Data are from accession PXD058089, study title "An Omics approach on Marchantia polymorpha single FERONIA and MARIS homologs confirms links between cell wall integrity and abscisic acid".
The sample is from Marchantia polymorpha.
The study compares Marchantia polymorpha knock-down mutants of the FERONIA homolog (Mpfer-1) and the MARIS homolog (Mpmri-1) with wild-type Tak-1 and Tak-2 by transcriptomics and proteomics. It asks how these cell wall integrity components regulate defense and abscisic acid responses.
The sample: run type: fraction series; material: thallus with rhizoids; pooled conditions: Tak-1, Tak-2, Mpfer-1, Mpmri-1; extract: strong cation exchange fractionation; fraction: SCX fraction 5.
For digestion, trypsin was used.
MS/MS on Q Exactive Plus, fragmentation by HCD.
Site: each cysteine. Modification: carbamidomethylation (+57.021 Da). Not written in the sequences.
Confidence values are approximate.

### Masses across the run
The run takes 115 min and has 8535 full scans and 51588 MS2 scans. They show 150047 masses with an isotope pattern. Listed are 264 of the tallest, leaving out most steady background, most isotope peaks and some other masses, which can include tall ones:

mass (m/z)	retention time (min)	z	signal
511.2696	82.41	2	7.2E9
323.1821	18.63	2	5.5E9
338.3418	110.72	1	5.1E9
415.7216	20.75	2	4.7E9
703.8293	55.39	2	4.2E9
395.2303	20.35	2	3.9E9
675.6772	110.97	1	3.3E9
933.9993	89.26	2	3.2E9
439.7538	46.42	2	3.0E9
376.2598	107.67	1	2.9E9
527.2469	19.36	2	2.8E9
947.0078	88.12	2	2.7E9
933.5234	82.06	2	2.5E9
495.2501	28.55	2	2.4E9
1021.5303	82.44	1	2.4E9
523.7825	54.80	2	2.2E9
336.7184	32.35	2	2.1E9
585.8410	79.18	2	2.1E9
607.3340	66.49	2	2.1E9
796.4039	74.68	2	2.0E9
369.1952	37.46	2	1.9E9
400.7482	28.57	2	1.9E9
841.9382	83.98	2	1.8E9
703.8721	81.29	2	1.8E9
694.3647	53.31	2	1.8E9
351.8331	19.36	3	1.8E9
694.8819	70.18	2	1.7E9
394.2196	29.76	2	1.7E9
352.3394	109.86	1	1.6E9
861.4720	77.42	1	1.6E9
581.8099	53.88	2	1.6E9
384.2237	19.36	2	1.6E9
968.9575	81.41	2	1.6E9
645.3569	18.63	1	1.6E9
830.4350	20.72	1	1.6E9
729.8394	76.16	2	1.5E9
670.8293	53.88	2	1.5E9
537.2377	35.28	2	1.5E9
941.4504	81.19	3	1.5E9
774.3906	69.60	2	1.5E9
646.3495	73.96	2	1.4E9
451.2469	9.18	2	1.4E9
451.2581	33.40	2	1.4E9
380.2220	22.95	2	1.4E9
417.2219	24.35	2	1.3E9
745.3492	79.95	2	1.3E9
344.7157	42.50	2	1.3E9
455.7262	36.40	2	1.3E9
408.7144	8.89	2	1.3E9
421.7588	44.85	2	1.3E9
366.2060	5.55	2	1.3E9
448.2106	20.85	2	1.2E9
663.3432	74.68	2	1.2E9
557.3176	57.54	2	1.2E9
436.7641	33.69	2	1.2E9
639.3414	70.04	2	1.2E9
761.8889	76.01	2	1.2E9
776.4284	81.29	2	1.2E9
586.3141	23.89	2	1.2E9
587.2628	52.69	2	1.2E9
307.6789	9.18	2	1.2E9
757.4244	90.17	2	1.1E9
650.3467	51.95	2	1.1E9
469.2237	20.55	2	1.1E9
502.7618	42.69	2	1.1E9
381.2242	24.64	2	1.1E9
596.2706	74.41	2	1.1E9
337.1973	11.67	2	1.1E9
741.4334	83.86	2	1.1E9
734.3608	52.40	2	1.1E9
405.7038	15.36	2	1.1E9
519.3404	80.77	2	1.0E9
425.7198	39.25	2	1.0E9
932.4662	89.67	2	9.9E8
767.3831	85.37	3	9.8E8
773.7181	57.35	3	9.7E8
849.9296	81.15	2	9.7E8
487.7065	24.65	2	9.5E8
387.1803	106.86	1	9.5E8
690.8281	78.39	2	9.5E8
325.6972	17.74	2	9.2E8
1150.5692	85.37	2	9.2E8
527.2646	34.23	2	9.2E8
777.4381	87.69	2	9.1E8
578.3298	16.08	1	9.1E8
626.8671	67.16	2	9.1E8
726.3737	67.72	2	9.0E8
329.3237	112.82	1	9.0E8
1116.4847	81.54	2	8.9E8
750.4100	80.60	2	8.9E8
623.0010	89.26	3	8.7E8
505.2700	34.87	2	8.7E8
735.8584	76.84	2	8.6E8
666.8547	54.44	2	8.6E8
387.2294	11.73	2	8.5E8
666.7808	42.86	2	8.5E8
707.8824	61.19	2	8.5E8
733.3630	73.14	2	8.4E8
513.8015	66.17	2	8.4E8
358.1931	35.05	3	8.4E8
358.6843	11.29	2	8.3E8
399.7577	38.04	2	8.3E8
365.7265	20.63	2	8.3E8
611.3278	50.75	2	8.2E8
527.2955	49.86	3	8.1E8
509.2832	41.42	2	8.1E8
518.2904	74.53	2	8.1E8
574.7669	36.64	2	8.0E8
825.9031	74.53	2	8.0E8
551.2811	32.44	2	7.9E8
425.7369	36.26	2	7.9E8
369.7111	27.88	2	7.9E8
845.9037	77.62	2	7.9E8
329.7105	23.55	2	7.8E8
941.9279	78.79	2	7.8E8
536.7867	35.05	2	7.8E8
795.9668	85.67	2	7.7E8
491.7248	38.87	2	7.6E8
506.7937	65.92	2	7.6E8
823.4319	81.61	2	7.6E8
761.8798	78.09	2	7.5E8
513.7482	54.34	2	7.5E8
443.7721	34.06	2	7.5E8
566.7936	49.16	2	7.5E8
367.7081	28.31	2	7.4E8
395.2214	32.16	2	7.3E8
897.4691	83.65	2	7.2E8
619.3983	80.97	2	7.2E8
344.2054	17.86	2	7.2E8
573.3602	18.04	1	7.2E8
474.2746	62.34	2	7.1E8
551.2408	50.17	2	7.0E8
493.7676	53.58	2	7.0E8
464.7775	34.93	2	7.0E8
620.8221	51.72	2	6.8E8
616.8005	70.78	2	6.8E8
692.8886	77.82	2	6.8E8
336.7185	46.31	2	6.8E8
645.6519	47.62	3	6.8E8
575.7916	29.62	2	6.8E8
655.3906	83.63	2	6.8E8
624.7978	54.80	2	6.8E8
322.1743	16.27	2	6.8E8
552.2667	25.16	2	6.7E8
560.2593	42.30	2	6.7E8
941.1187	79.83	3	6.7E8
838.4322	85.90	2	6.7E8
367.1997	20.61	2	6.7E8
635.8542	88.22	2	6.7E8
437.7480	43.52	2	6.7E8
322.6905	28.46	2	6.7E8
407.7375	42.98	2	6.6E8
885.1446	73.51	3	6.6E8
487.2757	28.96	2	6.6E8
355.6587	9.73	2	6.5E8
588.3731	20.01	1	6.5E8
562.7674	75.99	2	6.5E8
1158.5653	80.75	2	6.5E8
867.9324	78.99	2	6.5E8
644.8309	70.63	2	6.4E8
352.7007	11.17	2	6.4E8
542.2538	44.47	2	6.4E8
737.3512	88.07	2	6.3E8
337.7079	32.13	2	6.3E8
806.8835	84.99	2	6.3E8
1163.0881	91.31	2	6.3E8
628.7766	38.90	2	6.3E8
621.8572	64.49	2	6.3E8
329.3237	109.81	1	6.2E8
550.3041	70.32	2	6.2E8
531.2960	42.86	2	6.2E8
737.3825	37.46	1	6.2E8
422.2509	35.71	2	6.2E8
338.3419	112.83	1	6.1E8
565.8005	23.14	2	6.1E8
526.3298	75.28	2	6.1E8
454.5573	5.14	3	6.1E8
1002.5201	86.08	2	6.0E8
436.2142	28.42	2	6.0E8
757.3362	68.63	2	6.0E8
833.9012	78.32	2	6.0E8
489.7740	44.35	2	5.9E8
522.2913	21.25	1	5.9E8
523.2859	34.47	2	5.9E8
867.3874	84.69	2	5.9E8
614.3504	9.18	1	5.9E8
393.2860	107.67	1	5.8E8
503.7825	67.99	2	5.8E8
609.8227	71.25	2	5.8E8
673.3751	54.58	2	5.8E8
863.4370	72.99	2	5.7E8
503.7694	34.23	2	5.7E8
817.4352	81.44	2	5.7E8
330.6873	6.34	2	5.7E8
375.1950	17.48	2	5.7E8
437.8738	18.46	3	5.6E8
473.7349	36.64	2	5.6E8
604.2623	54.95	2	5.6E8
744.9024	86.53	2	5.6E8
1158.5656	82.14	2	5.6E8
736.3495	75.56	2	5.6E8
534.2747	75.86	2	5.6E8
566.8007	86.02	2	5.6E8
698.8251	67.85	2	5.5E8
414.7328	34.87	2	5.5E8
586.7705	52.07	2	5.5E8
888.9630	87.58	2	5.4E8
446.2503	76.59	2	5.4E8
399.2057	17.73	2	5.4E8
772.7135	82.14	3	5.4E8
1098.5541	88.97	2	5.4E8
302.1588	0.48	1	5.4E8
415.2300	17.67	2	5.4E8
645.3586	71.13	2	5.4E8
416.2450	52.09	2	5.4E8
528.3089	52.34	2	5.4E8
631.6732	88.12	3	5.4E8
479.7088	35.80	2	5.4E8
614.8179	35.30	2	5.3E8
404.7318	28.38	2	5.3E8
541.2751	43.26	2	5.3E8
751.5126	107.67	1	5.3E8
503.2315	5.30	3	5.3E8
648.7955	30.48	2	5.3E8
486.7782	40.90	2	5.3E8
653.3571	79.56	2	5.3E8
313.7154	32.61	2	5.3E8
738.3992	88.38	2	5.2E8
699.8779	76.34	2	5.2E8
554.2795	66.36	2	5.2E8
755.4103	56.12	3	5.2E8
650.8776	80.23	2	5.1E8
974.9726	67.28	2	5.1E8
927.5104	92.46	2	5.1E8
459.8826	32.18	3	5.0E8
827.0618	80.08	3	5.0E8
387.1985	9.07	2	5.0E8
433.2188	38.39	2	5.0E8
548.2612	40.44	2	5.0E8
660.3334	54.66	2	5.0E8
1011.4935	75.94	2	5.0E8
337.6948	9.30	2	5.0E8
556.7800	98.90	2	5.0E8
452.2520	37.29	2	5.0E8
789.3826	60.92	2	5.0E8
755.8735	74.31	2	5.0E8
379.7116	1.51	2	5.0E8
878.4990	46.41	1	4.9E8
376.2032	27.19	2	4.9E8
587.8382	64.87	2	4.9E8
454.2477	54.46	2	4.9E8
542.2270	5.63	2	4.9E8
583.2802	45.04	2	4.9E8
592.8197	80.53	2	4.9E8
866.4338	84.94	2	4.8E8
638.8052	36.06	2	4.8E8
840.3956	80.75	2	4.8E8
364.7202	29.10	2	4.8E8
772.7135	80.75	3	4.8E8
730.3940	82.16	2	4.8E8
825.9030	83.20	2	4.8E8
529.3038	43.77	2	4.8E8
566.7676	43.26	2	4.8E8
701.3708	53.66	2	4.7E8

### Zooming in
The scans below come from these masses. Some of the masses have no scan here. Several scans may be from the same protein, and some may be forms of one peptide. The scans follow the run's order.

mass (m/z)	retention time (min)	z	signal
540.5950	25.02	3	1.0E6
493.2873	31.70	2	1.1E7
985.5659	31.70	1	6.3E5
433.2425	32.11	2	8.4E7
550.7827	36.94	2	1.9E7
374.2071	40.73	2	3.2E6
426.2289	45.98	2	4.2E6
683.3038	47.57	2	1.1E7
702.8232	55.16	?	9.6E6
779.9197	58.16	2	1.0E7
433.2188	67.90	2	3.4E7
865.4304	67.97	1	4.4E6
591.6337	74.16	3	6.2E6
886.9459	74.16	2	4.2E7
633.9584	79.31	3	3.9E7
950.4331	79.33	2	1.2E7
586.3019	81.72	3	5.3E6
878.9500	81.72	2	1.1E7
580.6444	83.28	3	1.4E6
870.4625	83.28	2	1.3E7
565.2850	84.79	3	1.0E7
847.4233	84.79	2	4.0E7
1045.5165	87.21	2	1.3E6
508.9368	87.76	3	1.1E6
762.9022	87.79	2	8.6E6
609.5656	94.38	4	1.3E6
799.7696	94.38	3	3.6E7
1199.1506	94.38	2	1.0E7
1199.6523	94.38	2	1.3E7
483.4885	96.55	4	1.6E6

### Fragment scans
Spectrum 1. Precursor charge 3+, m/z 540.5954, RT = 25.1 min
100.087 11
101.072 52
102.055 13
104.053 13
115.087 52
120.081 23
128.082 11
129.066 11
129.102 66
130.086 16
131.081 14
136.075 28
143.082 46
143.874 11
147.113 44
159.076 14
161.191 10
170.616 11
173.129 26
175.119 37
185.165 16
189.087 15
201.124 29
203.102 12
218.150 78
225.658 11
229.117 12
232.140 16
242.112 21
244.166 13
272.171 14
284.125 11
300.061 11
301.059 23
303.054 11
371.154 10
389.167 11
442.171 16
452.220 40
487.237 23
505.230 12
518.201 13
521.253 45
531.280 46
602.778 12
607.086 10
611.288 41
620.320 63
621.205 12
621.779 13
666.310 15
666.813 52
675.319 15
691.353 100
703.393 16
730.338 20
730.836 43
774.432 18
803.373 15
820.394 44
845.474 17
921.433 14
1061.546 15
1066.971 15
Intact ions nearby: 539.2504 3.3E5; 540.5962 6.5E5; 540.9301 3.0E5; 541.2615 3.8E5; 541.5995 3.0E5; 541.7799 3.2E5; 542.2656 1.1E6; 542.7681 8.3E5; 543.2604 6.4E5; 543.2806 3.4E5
Top candidate: AAQQCSEAALKEDAK
Confidence: 99%
Runners-up: none
Fragment matches: {"imm Q": 101.072, "imm E": 102.055, "a2": 115.087, "y1-H2O": 129.102, "y1-NH3": 130.086, "b2": 143.082, "y1": 147.113, "y2-NH3": 201.124, "y2": 218.150, "y10++": 531.280, "y11-NH3++": 602.778, "y11++": 611.288, "y12-H2O++": 666.310, "y12-NH3++": 666.813, "y12++": 675.319, "y6": 703.393, "y13-H2O++": 730.338, "y13-NH3++": 730.836, "y7": 774.432, "y8": 845.474, "y10": 1061.546}

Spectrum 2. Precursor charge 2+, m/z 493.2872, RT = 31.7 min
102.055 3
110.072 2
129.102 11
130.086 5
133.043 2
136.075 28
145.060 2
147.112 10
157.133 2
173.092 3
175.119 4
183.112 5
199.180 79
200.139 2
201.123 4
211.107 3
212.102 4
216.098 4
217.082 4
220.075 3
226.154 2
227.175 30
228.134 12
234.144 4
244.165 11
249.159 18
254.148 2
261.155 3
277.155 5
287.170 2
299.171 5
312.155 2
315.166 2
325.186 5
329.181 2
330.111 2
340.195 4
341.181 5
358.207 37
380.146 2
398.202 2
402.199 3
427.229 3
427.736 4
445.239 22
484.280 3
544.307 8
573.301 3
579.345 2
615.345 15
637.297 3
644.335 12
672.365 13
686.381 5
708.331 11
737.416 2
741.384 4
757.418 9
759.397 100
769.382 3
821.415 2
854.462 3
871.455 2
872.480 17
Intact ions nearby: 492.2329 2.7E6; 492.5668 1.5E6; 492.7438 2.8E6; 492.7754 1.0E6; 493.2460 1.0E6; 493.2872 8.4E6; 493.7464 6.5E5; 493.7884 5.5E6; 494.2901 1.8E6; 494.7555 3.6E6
Top candidate: ILSGAVSPNK
Confidence: 99%
Runners-up: none
Fragment matches: {"y1-H2O": 129.102, "y1-NH3": 130.086, "int. SG": 145.060, "y1": 147.112, "int. LS-H2O": 183.112, "a2": 199.180, "int. LS": 201.123, "int. PN": 212.102, "int. SGA": 216.098, "b2": 227.175, "int. GAV": 228.134, "y2": 261.155, "y6-H2O++": 299.171, "int. SGAV": 315.166, "int. LSGA": 329.181, "y3-H2O": 340.195, "y3-NH3": 341.181, "y3": 358.207, "int. VSPN": 398.202, "y4-H2O": 427.229, "y9-H2O++": 427.736, "y4": 445.239, "prec-H2O++": 484.280, "y5": 544.307, "y6": 615.345, "y7": 672.365, "y8-H2O": 741.384, "y8": 759.397, "y9-H2O": 854.462, "y9": 872.480}

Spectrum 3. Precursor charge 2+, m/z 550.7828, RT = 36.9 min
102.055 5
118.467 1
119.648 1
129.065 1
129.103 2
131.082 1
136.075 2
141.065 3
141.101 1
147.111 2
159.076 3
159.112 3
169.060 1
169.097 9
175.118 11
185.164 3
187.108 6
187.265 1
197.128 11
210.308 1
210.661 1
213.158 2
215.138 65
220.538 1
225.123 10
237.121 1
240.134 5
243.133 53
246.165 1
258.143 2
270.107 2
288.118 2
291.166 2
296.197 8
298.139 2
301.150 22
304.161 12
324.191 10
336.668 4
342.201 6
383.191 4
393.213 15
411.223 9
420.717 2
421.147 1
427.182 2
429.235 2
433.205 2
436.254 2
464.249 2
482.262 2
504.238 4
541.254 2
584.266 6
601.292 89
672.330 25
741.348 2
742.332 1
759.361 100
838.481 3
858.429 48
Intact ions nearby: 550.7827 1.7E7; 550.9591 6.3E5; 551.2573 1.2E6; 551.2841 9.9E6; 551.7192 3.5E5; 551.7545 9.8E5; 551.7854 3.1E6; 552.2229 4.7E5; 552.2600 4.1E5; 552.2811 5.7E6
Top candidate: ELVSAPAEER
Confidence: 99%
Runners-up: none
Fragment matches: {"a1": 102.055, "int. SA-CO": 131.082, "int. SA-H2O": 141.065, "int. AP-CO": 141.101, "int. SA": 159.076, "int. VS-CO": 159.112, "int. AP": 169.097, "y1": 175.118, "int. LV-CO": 185.164, "int. VS": 187.108, "int. LV": 213.158, "a2": 215.138, "b2-H2O": 225.123, "int. APA": 240.134, "b2": 243.133, "int. VSA": 258.143, "int. PAE": 298.139, "y5++": 301.150, "y2": 304.161, "b3-H2O": 324.191, "y6++": 336.668, "b3": 342.201, "b4-H2O": 411.223, "y8-H2O++": 420.717, "int. PAEE": 427.182, "b4": 429.235, "y3": 433.205, "b5-H2O": 482.262, "y4": 504.238, "y5-NH3": 584.266, "y5": 601.292, "y6": 672.330, "y7-H2O": 741.348, "y7-NH3": 742.332, "y7": 759.361, "y8": 858.429}

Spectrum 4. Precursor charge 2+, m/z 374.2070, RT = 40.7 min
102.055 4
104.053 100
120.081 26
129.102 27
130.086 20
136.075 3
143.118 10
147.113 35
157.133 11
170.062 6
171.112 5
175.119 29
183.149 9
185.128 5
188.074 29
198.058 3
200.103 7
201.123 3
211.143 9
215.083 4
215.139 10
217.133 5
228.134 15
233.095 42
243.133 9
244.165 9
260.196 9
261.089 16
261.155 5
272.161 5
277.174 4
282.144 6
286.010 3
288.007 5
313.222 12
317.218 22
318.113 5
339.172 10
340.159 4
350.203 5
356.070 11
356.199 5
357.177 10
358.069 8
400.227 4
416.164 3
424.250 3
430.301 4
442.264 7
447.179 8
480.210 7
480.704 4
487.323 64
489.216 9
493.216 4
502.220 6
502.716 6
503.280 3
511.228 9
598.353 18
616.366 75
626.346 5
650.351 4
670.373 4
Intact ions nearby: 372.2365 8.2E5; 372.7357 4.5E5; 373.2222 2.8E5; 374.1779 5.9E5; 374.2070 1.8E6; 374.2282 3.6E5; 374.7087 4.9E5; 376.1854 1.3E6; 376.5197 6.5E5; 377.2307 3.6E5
Top candidate: MEGLGIK
Confidence: 99%
Runners-up: none
Fragment matches: {"imm E": 102.055, "imm M": 104.053, "y1-H2O": 129.102, "y1-NH3": 130.086, "int. GL-CO": 143.118, "y1": 147.113, "int. GL": 171.112, "int. GLG": 228.134, "a2": 233.095, "y5++": 244.165, "y2": 260.196, "b2": 261.089, "y3": 317.218, "b3": 318.113, "int. EGLG": 357.177, "y4": 430.301, "y5": 487.323, "y6-H2O": 598.353, "y6": 616.366}

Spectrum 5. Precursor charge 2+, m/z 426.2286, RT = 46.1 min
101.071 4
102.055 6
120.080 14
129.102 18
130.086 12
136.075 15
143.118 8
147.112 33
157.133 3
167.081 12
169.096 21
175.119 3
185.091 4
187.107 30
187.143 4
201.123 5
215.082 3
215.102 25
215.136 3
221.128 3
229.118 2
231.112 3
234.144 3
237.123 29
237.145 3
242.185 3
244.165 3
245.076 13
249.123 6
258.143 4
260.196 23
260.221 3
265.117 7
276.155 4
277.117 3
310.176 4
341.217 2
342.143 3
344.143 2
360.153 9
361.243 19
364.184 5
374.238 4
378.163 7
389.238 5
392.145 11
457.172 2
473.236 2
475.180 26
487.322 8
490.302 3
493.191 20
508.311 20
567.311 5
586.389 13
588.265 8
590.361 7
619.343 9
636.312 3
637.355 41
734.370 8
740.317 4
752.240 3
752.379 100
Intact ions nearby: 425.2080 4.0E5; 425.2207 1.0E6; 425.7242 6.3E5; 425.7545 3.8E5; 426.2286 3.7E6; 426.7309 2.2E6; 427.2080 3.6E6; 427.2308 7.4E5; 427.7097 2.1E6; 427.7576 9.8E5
Top candidate: VDEFTIK
Confidence: 99%
Runners-up: none
Fragment matches: {"imm E": 102.055, "imm F": 120.080, "y1-H2O": 129.102, "y1-NH3": 130.086, "y1": 147.112, "a2": 187.107, "int. TI-CO": 187.143, "b2": 215.102, "int. TI": 215.136, "int. FT-CO": 221.128, "int. FT-H2O": 231.112, "y2-H2O": 242.185, "int. DE": 245.076, "int. FT": 249.123, "y2": 260.196, "int. EF": 277.117, "y5-H2O++": 310.176, "b3": 344.143, "int. EFT-H2O": 360.153, "y3": 361.243, "int. EFT": 378.163, "int. DEF": 392.145, "y4-H2O": 490.302, "int. DEFT": 493.191, "y4": 508.311, "y5-H2O": 619.343, "y5": 637.355, "y6-H2O": 734.370, "y6": 752.379}

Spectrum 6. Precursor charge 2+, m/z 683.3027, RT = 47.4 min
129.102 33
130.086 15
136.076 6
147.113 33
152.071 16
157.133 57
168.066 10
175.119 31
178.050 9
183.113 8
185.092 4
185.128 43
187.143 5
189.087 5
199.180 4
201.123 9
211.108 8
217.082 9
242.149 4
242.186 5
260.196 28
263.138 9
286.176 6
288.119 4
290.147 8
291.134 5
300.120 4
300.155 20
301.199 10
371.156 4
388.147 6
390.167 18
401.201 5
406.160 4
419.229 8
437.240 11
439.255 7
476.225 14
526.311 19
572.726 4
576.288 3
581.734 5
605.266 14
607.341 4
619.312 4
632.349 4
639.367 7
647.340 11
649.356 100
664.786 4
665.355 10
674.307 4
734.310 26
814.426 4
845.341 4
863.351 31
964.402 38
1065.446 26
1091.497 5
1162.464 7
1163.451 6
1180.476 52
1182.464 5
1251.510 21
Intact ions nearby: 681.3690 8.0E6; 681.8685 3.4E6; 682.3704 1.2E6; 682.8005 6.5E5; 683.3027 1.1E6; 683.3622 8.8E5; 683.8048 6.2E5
Top candidate: LADTTEEEWDR selected as M+1
Confidence: 99%
Runners-up: none
Fragment matches: {"a2": 157.133, "y1": 175.119, "b2": 185.128, "int. DT-CO": 189.087, "int. DT": 217.082, "int. ADT": 288.119, "y2": 290.147, "b3": 300.155, "b4": 401.201, "y3": 476.225, "y9-H2O++": 581.734, "y4": 605.266, "y5": 734.310, "y6-H2O": 845.341, "y6": 863.351, "y7": 964.402, "y8": 1065.446, "y9-H2O": 1162.464, "y9-NH3": 1163.451, "y9": 1180.476, "y10": 1251.510}

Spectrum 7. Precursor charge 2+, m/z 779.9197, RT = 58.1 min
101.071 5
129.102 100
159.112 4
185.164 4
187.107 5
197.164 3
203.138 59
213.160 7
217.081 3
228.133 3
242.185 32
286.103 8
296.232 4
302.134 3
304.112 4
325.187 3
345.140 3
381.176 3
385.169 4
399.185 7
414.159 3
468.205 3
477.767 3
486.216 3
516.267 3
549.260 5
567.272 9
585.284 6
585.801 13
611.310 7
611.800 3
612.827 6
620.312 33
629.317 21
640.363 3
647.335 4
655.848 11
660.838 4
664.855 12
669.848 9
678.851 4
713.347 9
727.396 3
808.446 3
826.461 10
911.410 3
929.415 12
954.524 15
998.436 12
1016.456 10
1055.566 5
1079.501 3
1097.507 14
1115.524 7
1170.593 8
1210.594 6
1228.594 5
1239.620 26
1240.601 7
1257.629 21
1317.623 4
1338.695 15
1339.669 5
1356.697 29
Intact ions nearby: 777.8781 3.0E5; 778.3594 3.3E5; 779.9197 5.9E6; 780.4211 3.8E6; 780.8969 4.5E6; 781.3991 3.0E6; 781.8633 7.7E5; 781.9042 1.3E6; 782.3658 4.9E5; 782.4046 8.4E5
Top candidate: LKPATESVQTDSVLA
Confidence: 95%
Runners-up: none
Fragment matches: {"imm Q": 101.071, "int. SV-CO": 159.112, "int. VL-CO": 185.164, "int. SV": 187.107, "y2": 203.138, "int. VL": 213.160, "int. ES": 217.081, "int. VQ": 228.133, "b2": 242.185, "int. TDS-H2O": 286.103, "int. ATE": 302.134, "int. TDS": 304.112, "int. QTD": 345.140, "int. PATE": 399.185, "b9++": 477.767, "int. PATES": 486.216, "int. PATESV": 585.284, "b11++": 585.801, "b12-H2O++": 620.312, "b12++": 629.317, "b6": 640.363, "b13-H2O++": 669.848, "b13++": 678.851, "b7": 727.396, "b8-H2O": 808.446, "b8": 826.461, "b9": 954.524, "b10": 1055.566, "b11": 1170.593, "b12-H2O": 1239.620, "b12-NH3": 1240.601, "b12": 1257.629, "b13-H2O": 1338.695, "b13-NH3": 1339.669, "b13": 1356.697}

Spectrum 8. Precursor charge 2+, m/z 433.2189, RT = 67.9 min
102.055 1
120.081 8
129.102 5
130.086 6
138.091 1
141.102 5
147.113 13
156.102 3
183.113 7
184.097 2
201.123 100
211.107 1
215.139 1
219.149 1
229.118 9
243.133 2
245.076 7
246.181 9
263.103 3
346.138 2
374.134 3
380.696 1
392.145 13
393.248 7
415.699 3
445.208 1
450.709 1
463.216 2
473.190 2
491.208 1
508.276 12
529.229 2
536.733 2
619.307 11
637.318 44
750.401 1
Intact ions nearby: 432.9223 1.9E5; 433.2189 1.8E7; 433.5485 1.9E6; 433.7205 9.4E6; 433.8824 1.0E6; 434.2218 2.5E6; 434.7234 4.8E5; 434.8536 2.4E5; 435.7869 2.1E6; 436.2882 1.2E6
Top candidate: DLEDFVK
Confidence: 99%
Runners-up: none
Fragment matches: {"imm E": 102.055, "imm F": 120.081, "y1-H2O": 129.102, "y1-NH3": 130.086, "y1": 147.113, "a2": 201.123, "b2-H2O": 211.107, "int. LE-CO": 215.139, "b2": 229.118, "int. LE": 243.133, "int. ED": 245.076, "y2": 246.181, "int. DF": 263.103, "int. EDF-H2O": 374.134, "int. EDF": 392.145, "y3": 393.248, "b4": 473.190, "y4": 508.276, "y5-H2O": 619.307, "y5": 637.318, "y6": 750.401}

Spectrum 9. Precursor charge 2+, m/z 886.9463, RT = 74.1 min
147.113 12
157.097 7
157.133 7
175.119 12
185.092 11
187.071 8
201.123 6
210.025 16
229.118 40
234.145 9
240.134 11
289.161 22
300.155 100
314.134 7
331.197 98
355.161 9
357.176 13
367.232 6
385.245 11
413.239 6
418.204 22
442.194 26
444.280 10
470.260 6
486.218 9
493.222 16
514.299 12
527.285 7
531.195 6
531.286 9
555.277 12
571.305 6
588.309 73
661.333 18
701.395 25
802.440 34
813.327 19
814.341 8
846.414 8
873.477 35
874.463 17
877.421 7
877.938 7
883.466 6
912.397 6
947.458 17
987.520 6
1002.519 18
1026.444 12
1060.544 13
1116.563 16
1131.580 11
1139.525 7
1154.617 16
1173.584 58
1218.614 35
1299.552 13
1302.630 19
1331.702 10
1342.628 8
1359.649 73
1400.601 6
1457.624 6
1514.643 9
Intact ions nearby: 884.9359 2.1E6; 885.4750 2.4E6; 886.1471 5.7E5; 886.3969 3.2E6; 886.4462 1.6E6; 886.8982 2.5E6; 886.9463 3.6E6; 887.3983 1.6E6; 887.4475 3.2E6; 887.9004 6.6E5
Top candidate: SPEQISALTNM(ox)APLER
Confidence: 98%
Runners-up: none
Fragment matches: {"a2": 157.097, "y1": 175.119, "b2": 185.092, "b3": 314.134, "b4": 442.194, "y4": 514.299, "a5": 527.285, "b5": 555.277, "y7": 846.414, "prec-H2O++": 877.938, "y8-CH4SO": 883.466, "y8": 947.458, "y9": 1060.544, "y10": 1131.580, "y11-CH4SO": 1154.617, "y11": 1218.614, "y12": 1331.702}
Probable second peptide in the scan: LDALGEGNEATIGLENR, 2+, precursor 886.44. Ions: b2 229.118, y2 289.161, b3 300.155, b4 413.239, y3 418.204, b5 470.260, y4 531.286, y5 588.309, y6 701.395, y7 802.440, y8 873.477, y9 1002.519, y10 1116.563, y11 1173.584, y12 1302.630, y13 1359.649

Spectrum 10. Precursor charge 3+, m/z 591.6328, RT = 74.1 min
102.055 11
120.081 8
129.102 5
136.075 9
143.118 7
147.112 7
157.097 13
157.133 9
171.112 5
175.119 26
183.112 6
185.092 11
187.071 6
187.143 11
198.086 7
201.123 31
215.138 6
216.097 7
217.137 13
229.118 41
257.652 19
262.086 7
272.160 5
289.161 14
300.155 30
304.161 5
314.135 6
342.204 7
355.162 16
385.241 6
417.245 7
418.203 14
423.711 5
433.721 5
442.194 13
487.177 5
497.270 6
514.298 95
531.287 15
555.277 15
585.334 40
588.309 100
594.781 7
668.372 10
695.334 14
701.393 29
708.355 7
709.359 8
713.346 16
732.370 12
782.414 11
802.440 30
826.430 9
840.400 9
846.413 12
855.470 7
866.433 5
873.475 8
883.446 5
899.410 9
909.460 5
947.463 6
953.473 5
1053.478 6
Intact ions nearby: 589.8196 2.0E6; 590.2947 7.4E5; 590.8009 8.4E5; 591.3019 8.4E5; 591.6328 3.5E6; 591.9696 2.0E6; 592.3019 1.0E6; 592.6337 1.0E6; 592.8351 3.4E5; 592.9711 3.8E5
Same neutral mass as scan 9, in a different charge state and at about the same time. Recurring here: that scan's b2, b3, b4, b5, y1, y4, y7 and y8.
Top candidate: SPEQISALTNM(ox)APLER
Confidence: 99%
Runners-up: none
Fragment matches: {"imm E": 102.055, "a2": 157.097, "y1": 175.119, "b2": 185.092, "y4++": 257.652, "int. ISA": 272.160, "y2": 304.161, "b3": 314.135, "int. PEQ": 355.162, "int. ISAL": 385.241, "y3": 417.245, "y7++": 423.711, "b4": 442.194, "y4-NH3": 497.270, "y4": 514.298, "b5": 555.277, "y5": 585.334, "y6-CH4SO": 668.372, "b7-H2O": 695.334, "b7": 713.346, "y6": 732.370, "y7-CH4SO": 782.414, "b8": 826.430, "y7": 846.413, "b9-H2O": 909.460, "y8": 947.463}

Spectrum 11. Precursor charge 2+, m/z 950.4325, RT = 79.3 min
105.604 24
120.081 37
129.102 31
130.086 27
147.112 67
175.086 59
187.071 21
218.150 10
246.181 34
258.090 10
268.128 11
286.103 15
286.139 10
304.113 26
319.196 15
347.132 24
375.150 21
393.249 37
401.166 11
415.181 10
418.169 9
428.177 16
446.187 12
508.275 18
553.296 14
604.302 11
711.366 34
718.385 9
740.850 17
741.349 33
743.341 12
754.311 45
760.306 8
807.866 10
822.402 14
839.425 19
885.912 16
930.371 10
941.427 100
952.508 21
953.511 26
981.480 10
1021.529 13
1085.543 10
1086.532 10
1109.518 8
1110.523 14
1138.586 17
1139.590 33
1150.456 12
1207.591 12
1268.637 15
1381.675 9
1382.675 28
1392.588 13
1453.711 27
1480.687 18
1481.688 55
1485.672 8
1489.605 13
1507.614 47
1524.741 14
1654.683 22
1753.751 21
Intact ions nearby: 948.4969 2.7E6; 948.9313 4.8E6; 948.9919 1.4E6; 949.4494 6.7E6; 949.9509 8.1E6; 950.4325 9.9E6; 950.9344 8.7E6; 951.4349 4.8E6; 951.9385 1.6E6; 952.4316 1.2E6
Compared with scan 8, the neutral mass is about 1034.43 Da heavier. Shared peaks include that scan's y1, y2, y3 and y4. Shifted by that mass: that scan's b4 to 1507.614 (b13 here).
Top candidate: EGVEYDADRDLEDFVK
Confidence: 99%
Runners-up: none
Fragment matches: {"imm F": 120.081, "y1-H2O": 129.102, "y1-NH3": 130.086, "y1": 147.112, "b2": 187.071, "y2": 246.181, "b3-H2O": 268.128, "b3": 286.139, "y3": 393.249, "b4": 415.181, "y4": 508.275, "y10++": 604.302, "y12++": 743.341, "b13++": 754.311, "y13++": 807.866, "y15++": 885.912, "prec-H2O++": 941.427, "y8": 1021.529, "b10": 1150.456, "y10": 1207.591, "b12": 1392.588, "y12": 1485.672, "b13-H2O": 1489.605, "b13": 1507.614, "b14": 1654.683, "b15": 1753.751}
Probable second peptide in the scan: STDAAANEWLQGTSFTAK, 2+, precursor 949.45. Ions: y2 218.150, b3 304.113, y3 319.196, b4 375.150, b5 446.187, y5 553.296, y7 711.366, b8 760.306, y8 839.425, y9 952.508, y10 1138.586, y12 1381.675

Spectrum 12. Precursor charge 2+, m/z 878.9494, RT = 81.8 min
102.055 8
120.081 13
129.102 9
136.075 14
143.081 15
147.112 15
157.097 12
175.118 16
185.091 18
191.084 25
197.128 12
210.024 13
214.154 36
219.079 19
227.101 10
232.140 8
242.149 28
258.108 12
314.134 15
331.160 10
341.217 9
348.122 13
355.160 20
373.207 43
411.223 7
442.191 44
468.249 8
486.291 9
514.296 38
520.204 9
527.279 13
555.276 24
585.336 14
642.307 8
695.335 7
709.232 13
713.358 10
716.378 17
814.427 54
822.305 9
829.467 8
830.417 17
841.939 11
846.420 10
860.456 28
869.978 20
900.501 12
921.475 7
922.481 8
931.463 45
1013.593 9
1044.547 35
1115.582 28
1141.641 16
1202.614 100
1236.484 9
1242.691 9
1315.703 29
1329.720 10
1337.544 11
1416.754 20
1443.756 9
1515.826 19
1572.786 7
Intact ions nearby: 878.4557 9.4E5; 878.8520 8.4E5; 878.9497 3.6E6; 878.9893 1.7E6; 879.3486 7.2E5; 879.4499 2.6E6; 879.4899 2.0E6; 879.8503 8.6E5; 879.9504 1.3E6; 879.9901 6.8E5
Relative to scan 10, the neutral mass is about 15.99 Da lighter. The peaks in common include scan 10's b2, b3, b4, b5, y1, y4 and y5. Moved by the same mass: that scan's y6 to 716.378, y7 to 830.417, y8 to 931.463.
Top candidate: SPEQISALTNMAPLER
Confidence: 99%
Runners-up: none
Fragment matches: {"imm E": 102.055, "a2": 157.097, "y1": 175.118, "b2": 185.091, "int. QI-CO": 214.154, "int. PE": 227.101, "int. QI": 242.149, "int. EQ": 258.108, "b3": 314.134, "int. PEQ": 355.160, "int. SALT": 373.207, "int. APLE": 411.223, "b4": 442.191, "y4": 514.296, "a5": 527.279, "b5": 555.276, "y5": 585.336, "b6": 642.307, "b7-H2O": 695.335, "y6": 716.378, "y7": 830.417, "y8": 931.463, "y9": 1044.547, "y10": 1115.582, "y11": 1202.614, "y12": 1315.703, "y13": 1443.756, "y14": 1572.786}

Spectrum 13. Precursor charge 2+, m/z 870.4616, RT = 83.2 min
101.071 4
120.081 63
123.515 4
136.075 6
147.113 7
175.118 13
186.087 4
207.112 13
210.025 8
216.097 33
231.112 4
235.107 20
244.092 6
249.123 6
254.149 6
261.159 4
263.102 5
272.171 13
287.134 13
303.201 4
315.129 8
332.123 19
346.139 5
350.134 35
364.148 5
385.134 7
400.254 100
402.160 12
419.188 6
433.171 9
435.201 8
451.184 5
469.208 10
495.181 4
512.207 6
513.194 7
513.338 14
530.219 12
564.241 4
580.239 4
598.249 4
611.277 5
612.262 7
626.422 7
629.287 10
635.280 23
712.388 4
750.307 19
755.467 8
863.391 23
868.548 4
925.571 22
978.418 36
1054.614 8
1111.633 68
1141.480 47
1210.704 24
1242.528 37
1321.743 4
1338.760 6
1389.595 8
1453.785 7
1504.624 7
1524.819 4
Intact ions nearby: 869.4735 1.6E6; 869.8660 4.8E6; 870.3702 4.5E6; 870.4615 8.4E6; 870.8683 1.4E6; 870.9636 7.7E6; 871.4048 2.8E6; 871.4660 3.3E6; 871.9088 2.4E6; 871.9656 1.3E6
Top candidate: TNADQVGEGLELLPGVK
Confidence: 99%
Runners-up: none
Fragment matches: {"imm Q": 101.071, "y1": 147.113, "int. NA": 186.087, "b2": 216.097, "int. DQ": 244.092, "int. PGV": 254.149, "b3": 287.134, "y3": 303.201, "int. ADQ": 315.129, "b4-NH3": 385.134, "y4": 400.254, "b4": 402.160, "b5-H2O": 512.207, "b5-NH3": 513.194, "y5": 513.338, "b5": 530.219, "b6-H2O": 611.277, "b6-NH3": 612.262, "y6": 626.422, "b6": 629.287, "y7": 755.467, "y8": 868.548, "y9": 925.571, "y10": 1054.614, "y11": 1111.633, "y12": 1210.704, "y13-NH3": 1321.743, "y13": 1338.760, "y14": 1453.785, "y15": 1524.819}
Probable second peptide in the scan: FSDFTYDLDAEMER, 2+, precursor 869.87. Ions: y1 175.118, b2 235.107, b3 350.134, y3 435.201, y4 564.241, b5 598.249, y5 635.280, y6 750.307, y7 863.391, y8 978.418, y9 1141.480, y10 1242.528, y11 1389.595, y12 1504.624

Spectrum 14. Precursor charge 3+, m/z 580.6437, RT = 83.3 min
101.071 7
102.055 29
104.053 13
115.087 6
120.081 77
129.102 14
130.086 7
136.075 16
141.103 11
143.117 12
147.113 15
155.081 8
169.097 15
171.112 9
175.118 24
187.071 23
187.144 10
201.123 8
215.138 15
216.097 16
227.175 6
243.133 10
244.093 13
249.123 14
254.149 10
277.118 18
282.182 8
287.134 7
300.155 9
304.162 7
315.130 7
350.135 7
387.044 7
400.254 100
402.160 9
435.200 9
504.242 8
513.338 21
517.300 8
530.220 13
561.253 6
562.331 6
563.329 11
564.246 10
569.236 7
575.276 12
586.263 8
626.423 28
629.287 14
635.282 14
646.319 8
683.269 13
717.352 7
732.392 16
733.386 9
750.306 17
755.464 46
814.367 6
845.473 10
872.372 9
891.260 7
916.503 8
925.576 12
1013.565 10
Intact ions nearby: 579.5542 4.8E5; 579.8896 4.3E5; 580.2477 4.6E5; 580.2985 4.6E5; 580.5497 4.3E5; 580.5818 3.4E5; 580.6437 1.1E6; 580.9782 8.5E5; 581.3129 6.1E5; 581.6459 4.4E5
The same neutral mass as scan 13, at another charge and at about the same time. Shared peaks include that scan's b5, b6, y1, y4, y5, y6, y7 and y9.
Top candidate: TNADQVGEGLELLPGVK
Confidence: 99%
Runners-up: none
Fragment matches: {"imm Q": 101.071, "imm E": 102.055, "y1-H2O": 129.102, "y1-NH3": 130.086, "y1": 147.113, "b2": 216.097, "int. GEG": 244.093, "int. PGV": 254.149, "b3": 287.134, "int. EGL": 300.155, "int. ADQ": 315.130, "y4": 400.254, "b4": 402.160, "y5": 513.338, "b5": 530.220, "y6": 626.423, "b6": 629.287, "y7": 755.464, "b9": 872.372, "y9": 925.576}

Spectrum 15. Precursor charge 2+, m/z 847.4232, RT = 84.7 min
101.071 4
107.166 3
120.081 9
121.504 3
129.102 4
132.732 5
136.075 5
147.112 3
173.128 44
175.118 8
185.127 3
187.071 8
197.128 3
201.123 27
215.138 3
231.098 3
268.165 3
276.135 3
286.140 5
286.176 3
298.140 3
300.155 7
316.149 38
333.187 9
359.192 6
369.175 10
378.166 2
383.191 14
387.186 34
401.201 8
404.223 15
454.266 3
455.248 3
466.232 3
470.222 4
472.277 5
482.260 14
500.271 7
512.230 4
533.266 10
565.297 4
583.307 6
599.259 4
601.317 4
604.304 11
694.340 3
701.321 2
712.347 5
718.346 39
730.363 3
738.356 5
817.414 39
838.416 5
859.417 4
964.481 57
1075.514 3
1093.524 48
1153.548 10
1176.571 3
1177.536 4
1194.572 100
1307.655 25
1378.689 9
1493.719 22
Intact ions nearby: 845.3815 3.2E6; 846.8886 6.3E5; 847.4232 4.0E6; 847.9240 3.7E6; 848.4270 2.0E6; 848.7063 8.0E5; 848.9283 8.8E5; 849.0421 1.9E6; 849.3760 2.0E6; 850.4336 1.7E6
Top candidate: TVDALTEFVNAEAGTR
Confidence: 99%
Runners-up: none
Fragment matches: {"imm F": 120.081, "a2": 173.128, "y1": 175.118, "int. AL": 185.127, "int. DA": 187.071, "int. LT-H2O": 197.128, "b2": 201.123, "int. LT": 215.138, "int. TE": 231.098, "int. ALT-H2O": 268.165, "int. VDA": 286.140, "int. ALT": 286.176, "b3-H2O": 298.140, "int. DAL": 300.155, "b3": 316.149, "y3": 333.187, "a4": 359.192, "b4-H2O": 369.175, "int. TEF": 378.166, "b4": 387.186, "int. DALT": 401.201, "y4": 404.223, "a5": 472.277, "b5-H2O": 482.260, "b5": 500.271, "y5": 533.266, "b6-H2O": 583.307, "b6": 601.317, "y6": 604.304, "y7-NH3": 701.321, "b7-H2O": 712.347, "y7": 718.346, "b7": 730.363, "y14-H2O++": 738.356, "y8": 817.414, "prec-H2O++": 838.416, "b8-H2O": 859.417, "y9": 964.481, "y10-H2O": 1075.514, "y10": 1093.524, "y11-H2O": 1176.571, "y11-NH3": 1177.536, "y11": 1194.572, "y12": 1307.655, "y13": 1378.689, "y14": 1493.719}

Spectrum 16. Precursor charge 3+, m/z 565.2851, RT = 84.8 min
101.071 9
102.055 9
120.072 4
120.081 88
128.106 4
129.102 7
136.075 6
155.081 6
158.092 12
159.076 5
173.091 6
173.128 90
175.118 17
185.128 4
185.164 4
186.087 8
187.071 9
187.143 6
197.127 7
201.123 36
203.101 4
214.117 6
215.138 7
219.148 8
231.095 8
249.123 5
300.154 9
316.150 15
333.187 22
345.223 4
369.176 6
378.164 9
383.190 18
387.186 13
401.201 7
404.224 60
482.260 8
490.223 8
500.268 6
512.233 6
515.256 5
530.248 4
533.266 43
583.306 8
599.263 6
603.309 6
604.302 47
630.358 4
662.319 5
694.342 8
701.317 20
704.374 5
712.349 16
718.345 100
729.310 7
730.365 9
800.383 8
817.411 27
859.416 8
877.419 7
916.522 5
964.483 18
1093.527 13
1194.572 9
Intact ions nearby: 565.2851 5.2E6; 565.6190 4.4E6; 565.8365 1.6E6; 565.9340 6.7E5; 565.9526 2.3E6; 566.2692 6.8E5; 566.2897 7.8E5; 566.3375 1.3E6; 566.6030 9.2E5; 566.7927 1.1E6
The same neutral mass as scan 15, in a different charge state and at about the same time. Recurring here: that scan's y4, y5, y6, y7, y8, y9, y10 and y11.
Top candidate: TVDALTEFVNAEAGTR
Confidence: 99%
Runners-up: none
Fragment matches: {"imm E": 102.055, "imm F": 120.081, "y1-NH3": 158.092, "int. GT": 159.076, "a2": 173.128, "y1": 175.118, "int. AL": 185.128, "int. NA": 186.087, "int. DA": 187.071, "int. LT-CO": 187.143, "int. LT-H2O": 197.127, "b2": 201.123, "int. TE-CO": 203.101, "int. VN": 214.117, "int. LT": 215.138, "int. TE": 231.095, "int. DAL": 300.154, "b3": 316.150, "y3": 333.187, "b4-H2O": 369.176, "int. TEF": 378.164, "b4": 387.186, "int. DALT": 401.201, "y4": 404.224, "b5-H2O": 482.260, "b5": 500.268, "y5-H2O": 515.256, "y5": 533.266, "b6-H2O": 583.306, "y6": 604.302, "y7-NH3": 701.317, "b7-H2O": 712.349, "y7": 718.345, "b7": 730.365, "y8-NH3": 800.383, "y8": 817.411, "b8-H2O": 859.416, "b8": 877.419, "y9": 964.483, "y10": 1093.527, "y11": 1194.572}

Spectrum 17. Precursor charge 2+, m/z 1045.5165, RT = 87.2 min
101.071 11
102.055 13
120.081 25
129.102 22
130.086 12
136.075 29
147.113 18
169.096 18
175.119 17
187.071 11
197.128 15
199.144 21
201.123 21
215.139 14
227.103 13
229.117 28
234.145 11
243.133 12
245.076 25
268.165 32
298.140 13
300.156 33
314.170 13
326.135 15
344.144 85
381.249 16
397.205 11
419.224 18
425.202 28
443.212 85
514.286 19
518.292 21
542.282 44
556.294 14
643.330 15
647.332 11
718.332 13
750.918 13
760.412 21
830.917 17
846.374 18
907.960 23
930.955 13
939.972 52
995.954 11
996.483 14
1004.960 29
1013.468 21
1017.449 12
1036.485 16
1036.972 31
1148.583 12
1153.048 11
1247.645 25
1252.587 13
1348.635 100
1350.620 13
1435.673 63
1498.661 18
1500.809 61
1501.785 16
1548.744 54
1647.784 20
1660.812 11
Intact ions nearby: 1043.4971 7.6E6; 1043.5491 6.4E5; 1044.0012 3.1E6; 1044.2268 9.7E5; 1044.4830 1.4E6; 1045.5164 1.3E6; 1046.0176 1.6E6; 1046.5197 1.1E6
Top candidate: EDVVVLSPDNFDLEVGQSK
Confidence: 99%
Runners-up: none
Fragment matches: {"imm Q": 101.071, "a1": 102.055, "imm F": 120.081, "y1-H2O": 129.102, "y1-NH3": 130.086, "y1": 147.113, "int. VV": 199.144, "int. LS": 201.123, "int. LE-CO": 215.139, "int. DL": 229.117, "y2": 234.145, "int. LE": 243.133, "b2": 245.076, "int. DVV": 314.170, "b3-H2O": 326.135, "b3": 344.144, "y4": 419.224, "b4-H2O": 425.202, "b4": 443.212, "a5": 514.286, "y5": 518.292, "b5": 542.282, "y6": 647.332, "y13++": 718.332, "y7": 760.412, "y12": 1348.635, "y13": 1435.673, "y14": 1548.744}

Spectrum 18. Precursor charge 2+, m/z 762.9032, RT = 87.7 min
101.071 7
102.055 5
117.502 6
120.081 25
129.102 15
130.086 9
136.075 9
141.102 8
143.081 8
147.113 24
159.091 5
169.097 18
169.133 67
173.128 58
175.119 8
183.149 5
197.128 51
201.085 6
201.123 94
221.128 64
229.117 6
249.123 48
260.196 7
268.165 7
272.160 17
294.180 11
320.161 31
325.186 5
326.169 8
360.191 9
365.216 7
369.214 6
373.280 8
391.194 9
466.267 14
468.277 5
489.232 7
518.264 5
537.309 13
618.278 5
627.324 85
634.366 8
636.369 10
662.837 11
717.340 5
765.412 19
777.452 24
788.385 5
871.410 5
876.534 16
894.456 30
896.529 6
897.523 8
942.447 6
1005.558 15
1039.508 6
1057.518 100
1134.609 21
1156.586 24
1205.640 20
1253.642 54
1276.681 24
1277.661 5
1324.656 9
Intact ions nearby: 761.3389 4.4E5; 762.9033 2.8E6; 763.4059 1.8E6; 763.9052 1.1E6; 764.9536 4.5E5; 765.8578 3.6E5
Top candidate: SLAPVYEEVATAFK
Confidence: 99%
Runners-up: none
Fragment matches: {"imm E": 102.055, "imm F": 120.081, "y1-H2O": 129.102, "y1-NH3": 130.086, "imm Y": 136.075, "int. AP-CO": 141.102, "y1": 147.113, "int. AP": 169.097, "int. PV-CO": 169.133, "a2": 173.128, "int. PV": 197.128, "b2": 201.123, "int. EV": 229.117, "int. APV": 268.165, "b3": 272.160, "y2": 294.180, "int. TAF": 320.161, "int. PVY": 360.191, "y3": 365.216, "b4": 369.214, "int. ATAF": 391.194, "y4": 466.267, "b5": 468.277, "int. PVYE": 489.232, "y5": 537.309, "int. PVYEE": 618.278, "y11++": 627.324, "y6": 636.369, "y12++": 662.837, "int. PVYEEV": 717.340, "y7": 765.412, "b8-H2O": 871.410, "y8": 894.456, "y9-H2O": 1039.508, "y9": 1057.518, "y10": 1156.586, "y11": 1253.642}

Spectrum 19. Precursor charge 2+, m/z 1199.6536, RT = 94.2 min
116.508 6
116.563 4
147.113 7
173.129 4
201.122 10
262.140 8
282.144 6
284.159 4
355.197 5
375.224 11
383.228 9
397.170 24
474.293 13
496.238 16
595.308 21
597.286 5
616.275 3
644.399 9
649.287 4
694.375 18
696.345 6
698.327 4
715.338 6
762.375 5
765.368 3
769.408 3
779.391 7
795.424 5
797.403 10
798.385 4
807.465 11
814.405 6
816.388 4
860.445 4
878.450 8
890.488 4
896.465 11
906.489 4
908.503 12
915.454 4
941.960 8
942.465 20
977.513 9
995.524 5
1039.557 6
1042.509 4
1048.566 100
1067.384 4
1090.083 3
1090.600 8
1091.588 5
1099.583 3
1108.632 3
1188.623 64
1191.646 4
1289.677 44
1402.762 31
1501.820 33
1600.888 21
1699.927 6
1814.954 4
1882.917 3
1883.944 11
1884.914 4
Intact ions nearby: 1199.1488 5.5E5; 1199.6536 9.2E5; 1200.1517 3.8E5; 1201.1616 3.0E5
Top candidate: LSTPPSDVVVLTPANFDAVVLDK selected as M+1
Confidence: 99%
Runners-up: none
Fragment matches: {"y1": 147.113, "a2": 173.129, "b2": 201.122, "y2": 262.140, "int. PPS": 282.144, "b3-H2O": 284.159, "y3": 375.224, "int. LTPA": 383.228, "int. PPSD": 397.170, "y4": 474.293, "int. PPSDV": 496.238, "int. PPSDVV": 595.308, "int. PANFDA": 616.275, "y6": 644.399, "b7": 698.327, "a8": 769.408, "b8-H2O": 779.391, "b8": 797.403, "b9-H2O": 878.450, "b9": 896.465, "y8": 906.489, "b10-H2O": 977.513, "b10": 995.524, "y20-H2O++": 1039.557, "y20++": 1048.566, "y21-H2O++": 1090.083, "b11-H2O": 1090.600, "y10": 1091.588, "b11": 1108.632, "y11": 1188.623, "b12-H2O": 1191.646, "y12": 1289.677, "y13": 1402.762, "y14": 1501.820, "y15": 1600.888, "y17": 1814.954}

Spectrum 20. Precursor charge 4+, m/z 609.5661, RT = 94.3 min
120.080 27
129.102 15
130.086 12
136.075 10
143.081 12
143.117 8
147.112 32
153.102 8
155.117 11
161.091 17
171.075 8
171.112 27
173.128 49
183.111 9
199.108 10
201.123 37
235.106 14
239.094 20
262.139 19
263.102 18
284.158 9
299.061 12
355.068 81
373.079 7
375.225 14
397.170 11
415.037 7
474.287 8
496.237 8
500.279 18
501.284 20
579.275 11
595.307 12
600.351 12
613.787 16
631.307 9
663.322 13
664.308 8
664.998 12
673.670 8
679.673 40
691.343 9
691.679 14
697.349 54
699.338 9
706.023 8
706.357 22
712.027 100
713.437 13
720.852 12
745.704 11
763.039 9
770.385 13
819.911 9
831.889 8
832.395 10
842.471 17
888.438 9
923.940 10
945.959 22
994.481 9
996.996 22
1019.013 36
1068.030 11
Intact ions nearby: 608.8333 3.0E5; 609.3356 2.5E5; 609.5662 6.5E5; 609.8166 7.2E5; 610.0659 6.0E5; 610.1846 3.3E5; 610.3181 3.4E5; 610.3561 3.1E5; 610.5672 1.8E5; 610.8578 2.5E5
Top candidate: LSTPPSDVVVLTPANFDAVVLDK plus a calcium ion in place of two protons (+37.947 Da), site not determined
Confidence: 90%
Runners-up: none
Fragment matches: {"imm F": 120.080, "y1-H2O": 129.102, "y1-NH3": 130.086, "y1": 147.112, "a2": 173.128, "b2-H2O": 183.111, "b2": 201.123, "y2": 262.139, "b3-H2O": 284.158, "y3": 375.225, "int. PPSD": 397.170, "y4": 474.287, "int. PPSDV": 496.237, "int. PPSDVV": 595.307, "y11++": 613.787, "y12++": 664.308, "y13++": 720.852, "y14++": 770.385, "y15++": 819.911, "y19++": 1019.013}

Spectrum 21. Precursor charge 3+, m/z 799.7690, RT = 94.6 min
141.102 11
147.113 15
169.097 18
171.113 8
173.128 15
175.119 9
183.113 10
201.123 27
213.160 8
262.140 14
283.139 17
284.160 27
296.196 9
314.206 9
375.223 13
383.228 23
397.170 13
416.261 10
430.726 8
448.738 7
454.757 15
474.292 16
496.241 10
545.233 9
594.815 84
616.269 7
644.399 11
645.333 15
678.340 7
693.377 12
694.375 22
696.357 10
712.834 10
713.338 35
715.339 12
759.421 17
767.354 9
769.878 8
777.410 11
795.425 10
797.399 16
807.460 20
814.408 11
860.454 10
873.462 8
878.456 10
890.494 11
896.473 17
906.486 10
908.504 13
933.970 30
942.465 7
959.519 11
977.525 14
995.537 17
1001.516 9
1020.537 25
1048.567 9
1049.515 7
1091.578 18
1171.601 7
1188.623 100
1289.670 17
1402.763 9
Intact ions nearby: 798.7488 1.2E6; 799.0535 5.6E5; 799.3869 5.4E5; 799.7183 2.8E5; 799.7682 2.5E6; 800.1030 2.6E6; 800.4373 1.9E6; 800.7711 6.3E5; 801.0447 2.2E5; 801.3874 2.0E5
Relative to scan 20, the neutral mass is about 37.95 Da lighter. Recurring here: scan 20's b2, y1, y2, y3 and y4. Moved by the same mass, divided by the ion's charge: that scan's y11++ to 594.815, y12++ to 645.333.
Top candidate: LSTPPSDVVVLTPANFDAVVLDK
Confidence: 99%
Runners-up: none
Fragment matches: {"int. PA-CO": 141.102, "y1": 147.113, "int. PA": 169.097, "int. AV": 171.113, "a2": 173.128, "b2-H2O": 183.113, "b2": 201.123, "int. VL": 213.160, "y2": 262.140, "int. PAN": 283.139, "b3-H2O": 284.160, "int. VLT-H2O": 296.196, "int. VLT": 314.206, "y3": 375.223, "int. LTPA": 383.228, "int. PPSD": 397.170, "y4": 474.292, "int. PPSDV": 496.241, "int. PANFD": 545.233, "y11++": 594.815, "int. PANFDA": 616.269, "y6": 644.399, "y12++": 645.333, "y13-NH3++": 693.377, "y7": 759.421, "b8": 797.399, "b9-H2O": 878.456, "b9": 896.473, "y8": 906.486, "b10-H2O": 977.525, "b10": 995.537, "y9": 1020.537, "y20++": 1048.567, "y10": 1091.578, "y11-NH3": 1171.601, "y11": 1188.623, "y12": 1289.670, "y13": 1402.763}

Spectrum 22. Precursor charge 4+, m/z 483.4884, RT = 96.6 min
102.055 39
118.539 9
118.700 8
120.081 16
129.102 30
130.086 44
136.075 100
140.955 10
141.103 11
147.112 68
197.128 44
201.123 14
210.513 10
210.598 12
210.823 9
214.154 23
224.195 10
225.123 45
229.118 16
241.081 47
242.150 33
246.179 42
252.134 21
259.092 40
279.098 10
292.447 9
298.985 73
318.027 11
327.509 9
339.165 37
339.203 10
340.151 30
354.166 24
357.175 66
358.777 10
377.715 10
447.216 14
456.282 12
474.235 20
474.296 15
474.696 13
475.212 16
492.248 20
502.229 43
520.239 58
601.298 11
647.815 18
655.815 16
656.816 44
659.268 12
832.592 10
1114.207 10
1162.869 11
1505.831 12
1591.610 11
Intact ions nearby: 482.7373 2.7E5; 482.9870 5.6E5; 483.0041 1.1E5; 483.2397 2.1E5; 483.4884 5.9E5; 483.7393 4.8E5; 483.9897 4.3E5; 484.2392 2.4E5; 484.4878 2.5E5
Top candidate: unidentified

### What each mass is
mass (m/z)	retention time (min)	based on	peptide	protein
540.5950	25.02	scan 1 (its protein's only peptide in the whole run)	AAQQCSEAALKEDAK	UDP-N-acetylglucosamine--peptide N-acetylglucosaminyltransferase SPINDLY (A0A176WJ16) (rests on one peptide)
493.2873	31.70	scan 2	ILSGAVSPNK	protein disulfide-isomerase (A0A176WRD3)
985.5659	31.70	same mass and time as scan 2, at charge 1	ILSGAVSPNK	protein disulfide-isomerase (A0A176WRD3)
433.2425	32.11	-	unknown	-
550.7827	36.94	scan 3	ELVSAPAEER	protein disulfide-isomerase (A0A176WRD3)
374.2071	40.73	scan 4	MEGLGIK	Uncharacterized protein (A0A176VJD7)
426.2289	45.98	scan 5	VDEFTIK	protein disulfide-isomerase (A0A176WRD3)
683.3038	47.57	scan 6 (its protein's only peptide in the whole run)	LADTTEEEWDR selected as M+1	Ketoreductase domain-containing protein (A0A176VRR1) (rests on one peptide)
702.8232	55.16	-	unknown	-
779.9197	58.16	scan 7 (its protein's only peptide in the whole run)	LKPATESVQTDSVLA	Beta-carotene isomerase D27-like C-terminal domain-containing protein (A0A176W1W2) (rests on one peptide)
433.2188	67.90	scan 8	DLEDFVK	protein disulfide-isomerase (A0A176WRD3)
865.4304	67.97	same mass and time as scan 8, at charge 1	DLEDFVK	protein disulfide-isomerase (A0A176WRD3)
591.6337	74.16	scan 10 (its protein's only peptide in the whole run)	SPEQISALTNM(ox)APLER	Ketoreductase domain-containing protein (A0A176VRR1) (rests on one peptide)
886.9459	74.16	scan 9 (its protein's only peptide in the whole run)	SPEQISALTNM(ox)APLER	Ketoreductase domain-containing protein (A0A176VRR1) (rests on one peptide)
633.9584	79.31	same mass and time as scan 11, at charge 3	EGVEYDADRDLEDFVK	protein disulfide-isomerase (A0A176WRD3)
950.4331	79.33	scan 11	EGVEYDADRDLEDFVK	protein disulfide-isomerase (A0A176WRD3)
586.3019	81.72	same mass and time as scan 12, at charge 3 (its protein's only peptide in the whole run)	SPEQISALTNMAPLER	Ketoreductase domain-containing protein (A0A176VRR1) (rests on one peptide)
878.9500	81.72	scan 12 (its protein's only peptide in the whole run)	SPEQISALTNMAPLER	Ketoreductase domain-containing protein (A0A176VRR1) (rests on one peptide)
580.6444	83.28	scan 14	TNADQVGEGLELLPGVK	Uncharacterized protein (A0A176VJD7)
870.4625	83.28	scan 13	TNADQVGEGLELLPGVK	Uncharacterized protein (A0A176VJD7)
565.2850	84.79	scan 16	TVDALTEFVNAEAGTR	protein disulfide-isomerase (A0A176WRD3)
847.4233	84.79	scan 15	TVDALTEFVNAEAGTR	protein disulfide-isomerase (A0A176WRD3)
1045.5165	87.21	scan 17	EDVVVLSPDNFDLEVGQSK	protein disulfide-isomerase (A0A176WRD3)
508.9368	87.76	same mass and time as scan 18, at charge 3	SLAPVYEEVATAFK	protein disulfide-isomerase (A0A176WRD3)
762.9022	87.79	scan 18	SLAPVYEEVATAFK	protein disulfide-isomerase (A0A176WRD3)
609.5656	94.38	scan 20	LSTPPSDVVVLTPANFDAVVLDK and a calcium ion in place of two protons (+37.947 Da), position not fixed by the fragments	protein disulfide-isomerase (A0A176WRD3)
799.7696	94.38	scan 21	LSTPPSDVVVLTPANFDAVVLDK	protein disulfide-isomerase (A0A176WRD3)
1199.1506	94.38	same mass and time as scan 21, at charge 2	LSTPPSDVVVLTPANFDAVVLDK	protein disulfide-isomerase (A0A176WRD3)
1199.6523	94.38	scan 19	LSTPPSDVVVLTPANFDAVVLDK selected as M+1	protein disulfide-isomerase (A0A176WRD3)
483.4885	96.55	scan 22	unknown	-

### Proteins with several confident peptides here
- Scans 2, 3, 5, 8, 11, 15, 16, 17, 18, 19, 20 and 21: 9 peptides of protein disulfide-isomerase (AXG93_763s1270, A0A176WRD3). These scans cover residues 27-45, 122-137, 140-162, 180-193, 232-247, 279-288 and 338-354 of its 365 residues.
- Scans 4, 13 and 14: 2 peptides of Uncharacterized protein (AXG93_606s1090, A0A176VJD7). These scans cover residues 92-108 and 138-144 of its 244 residues.
- Scans 6, 9, 10 and 12: 2 peptides of Ketoreductase domain-containing protein (AXG93_4321s1010, A0A176VRR1). These scans cover residues 109-119 and 206-221 of its 264 residues.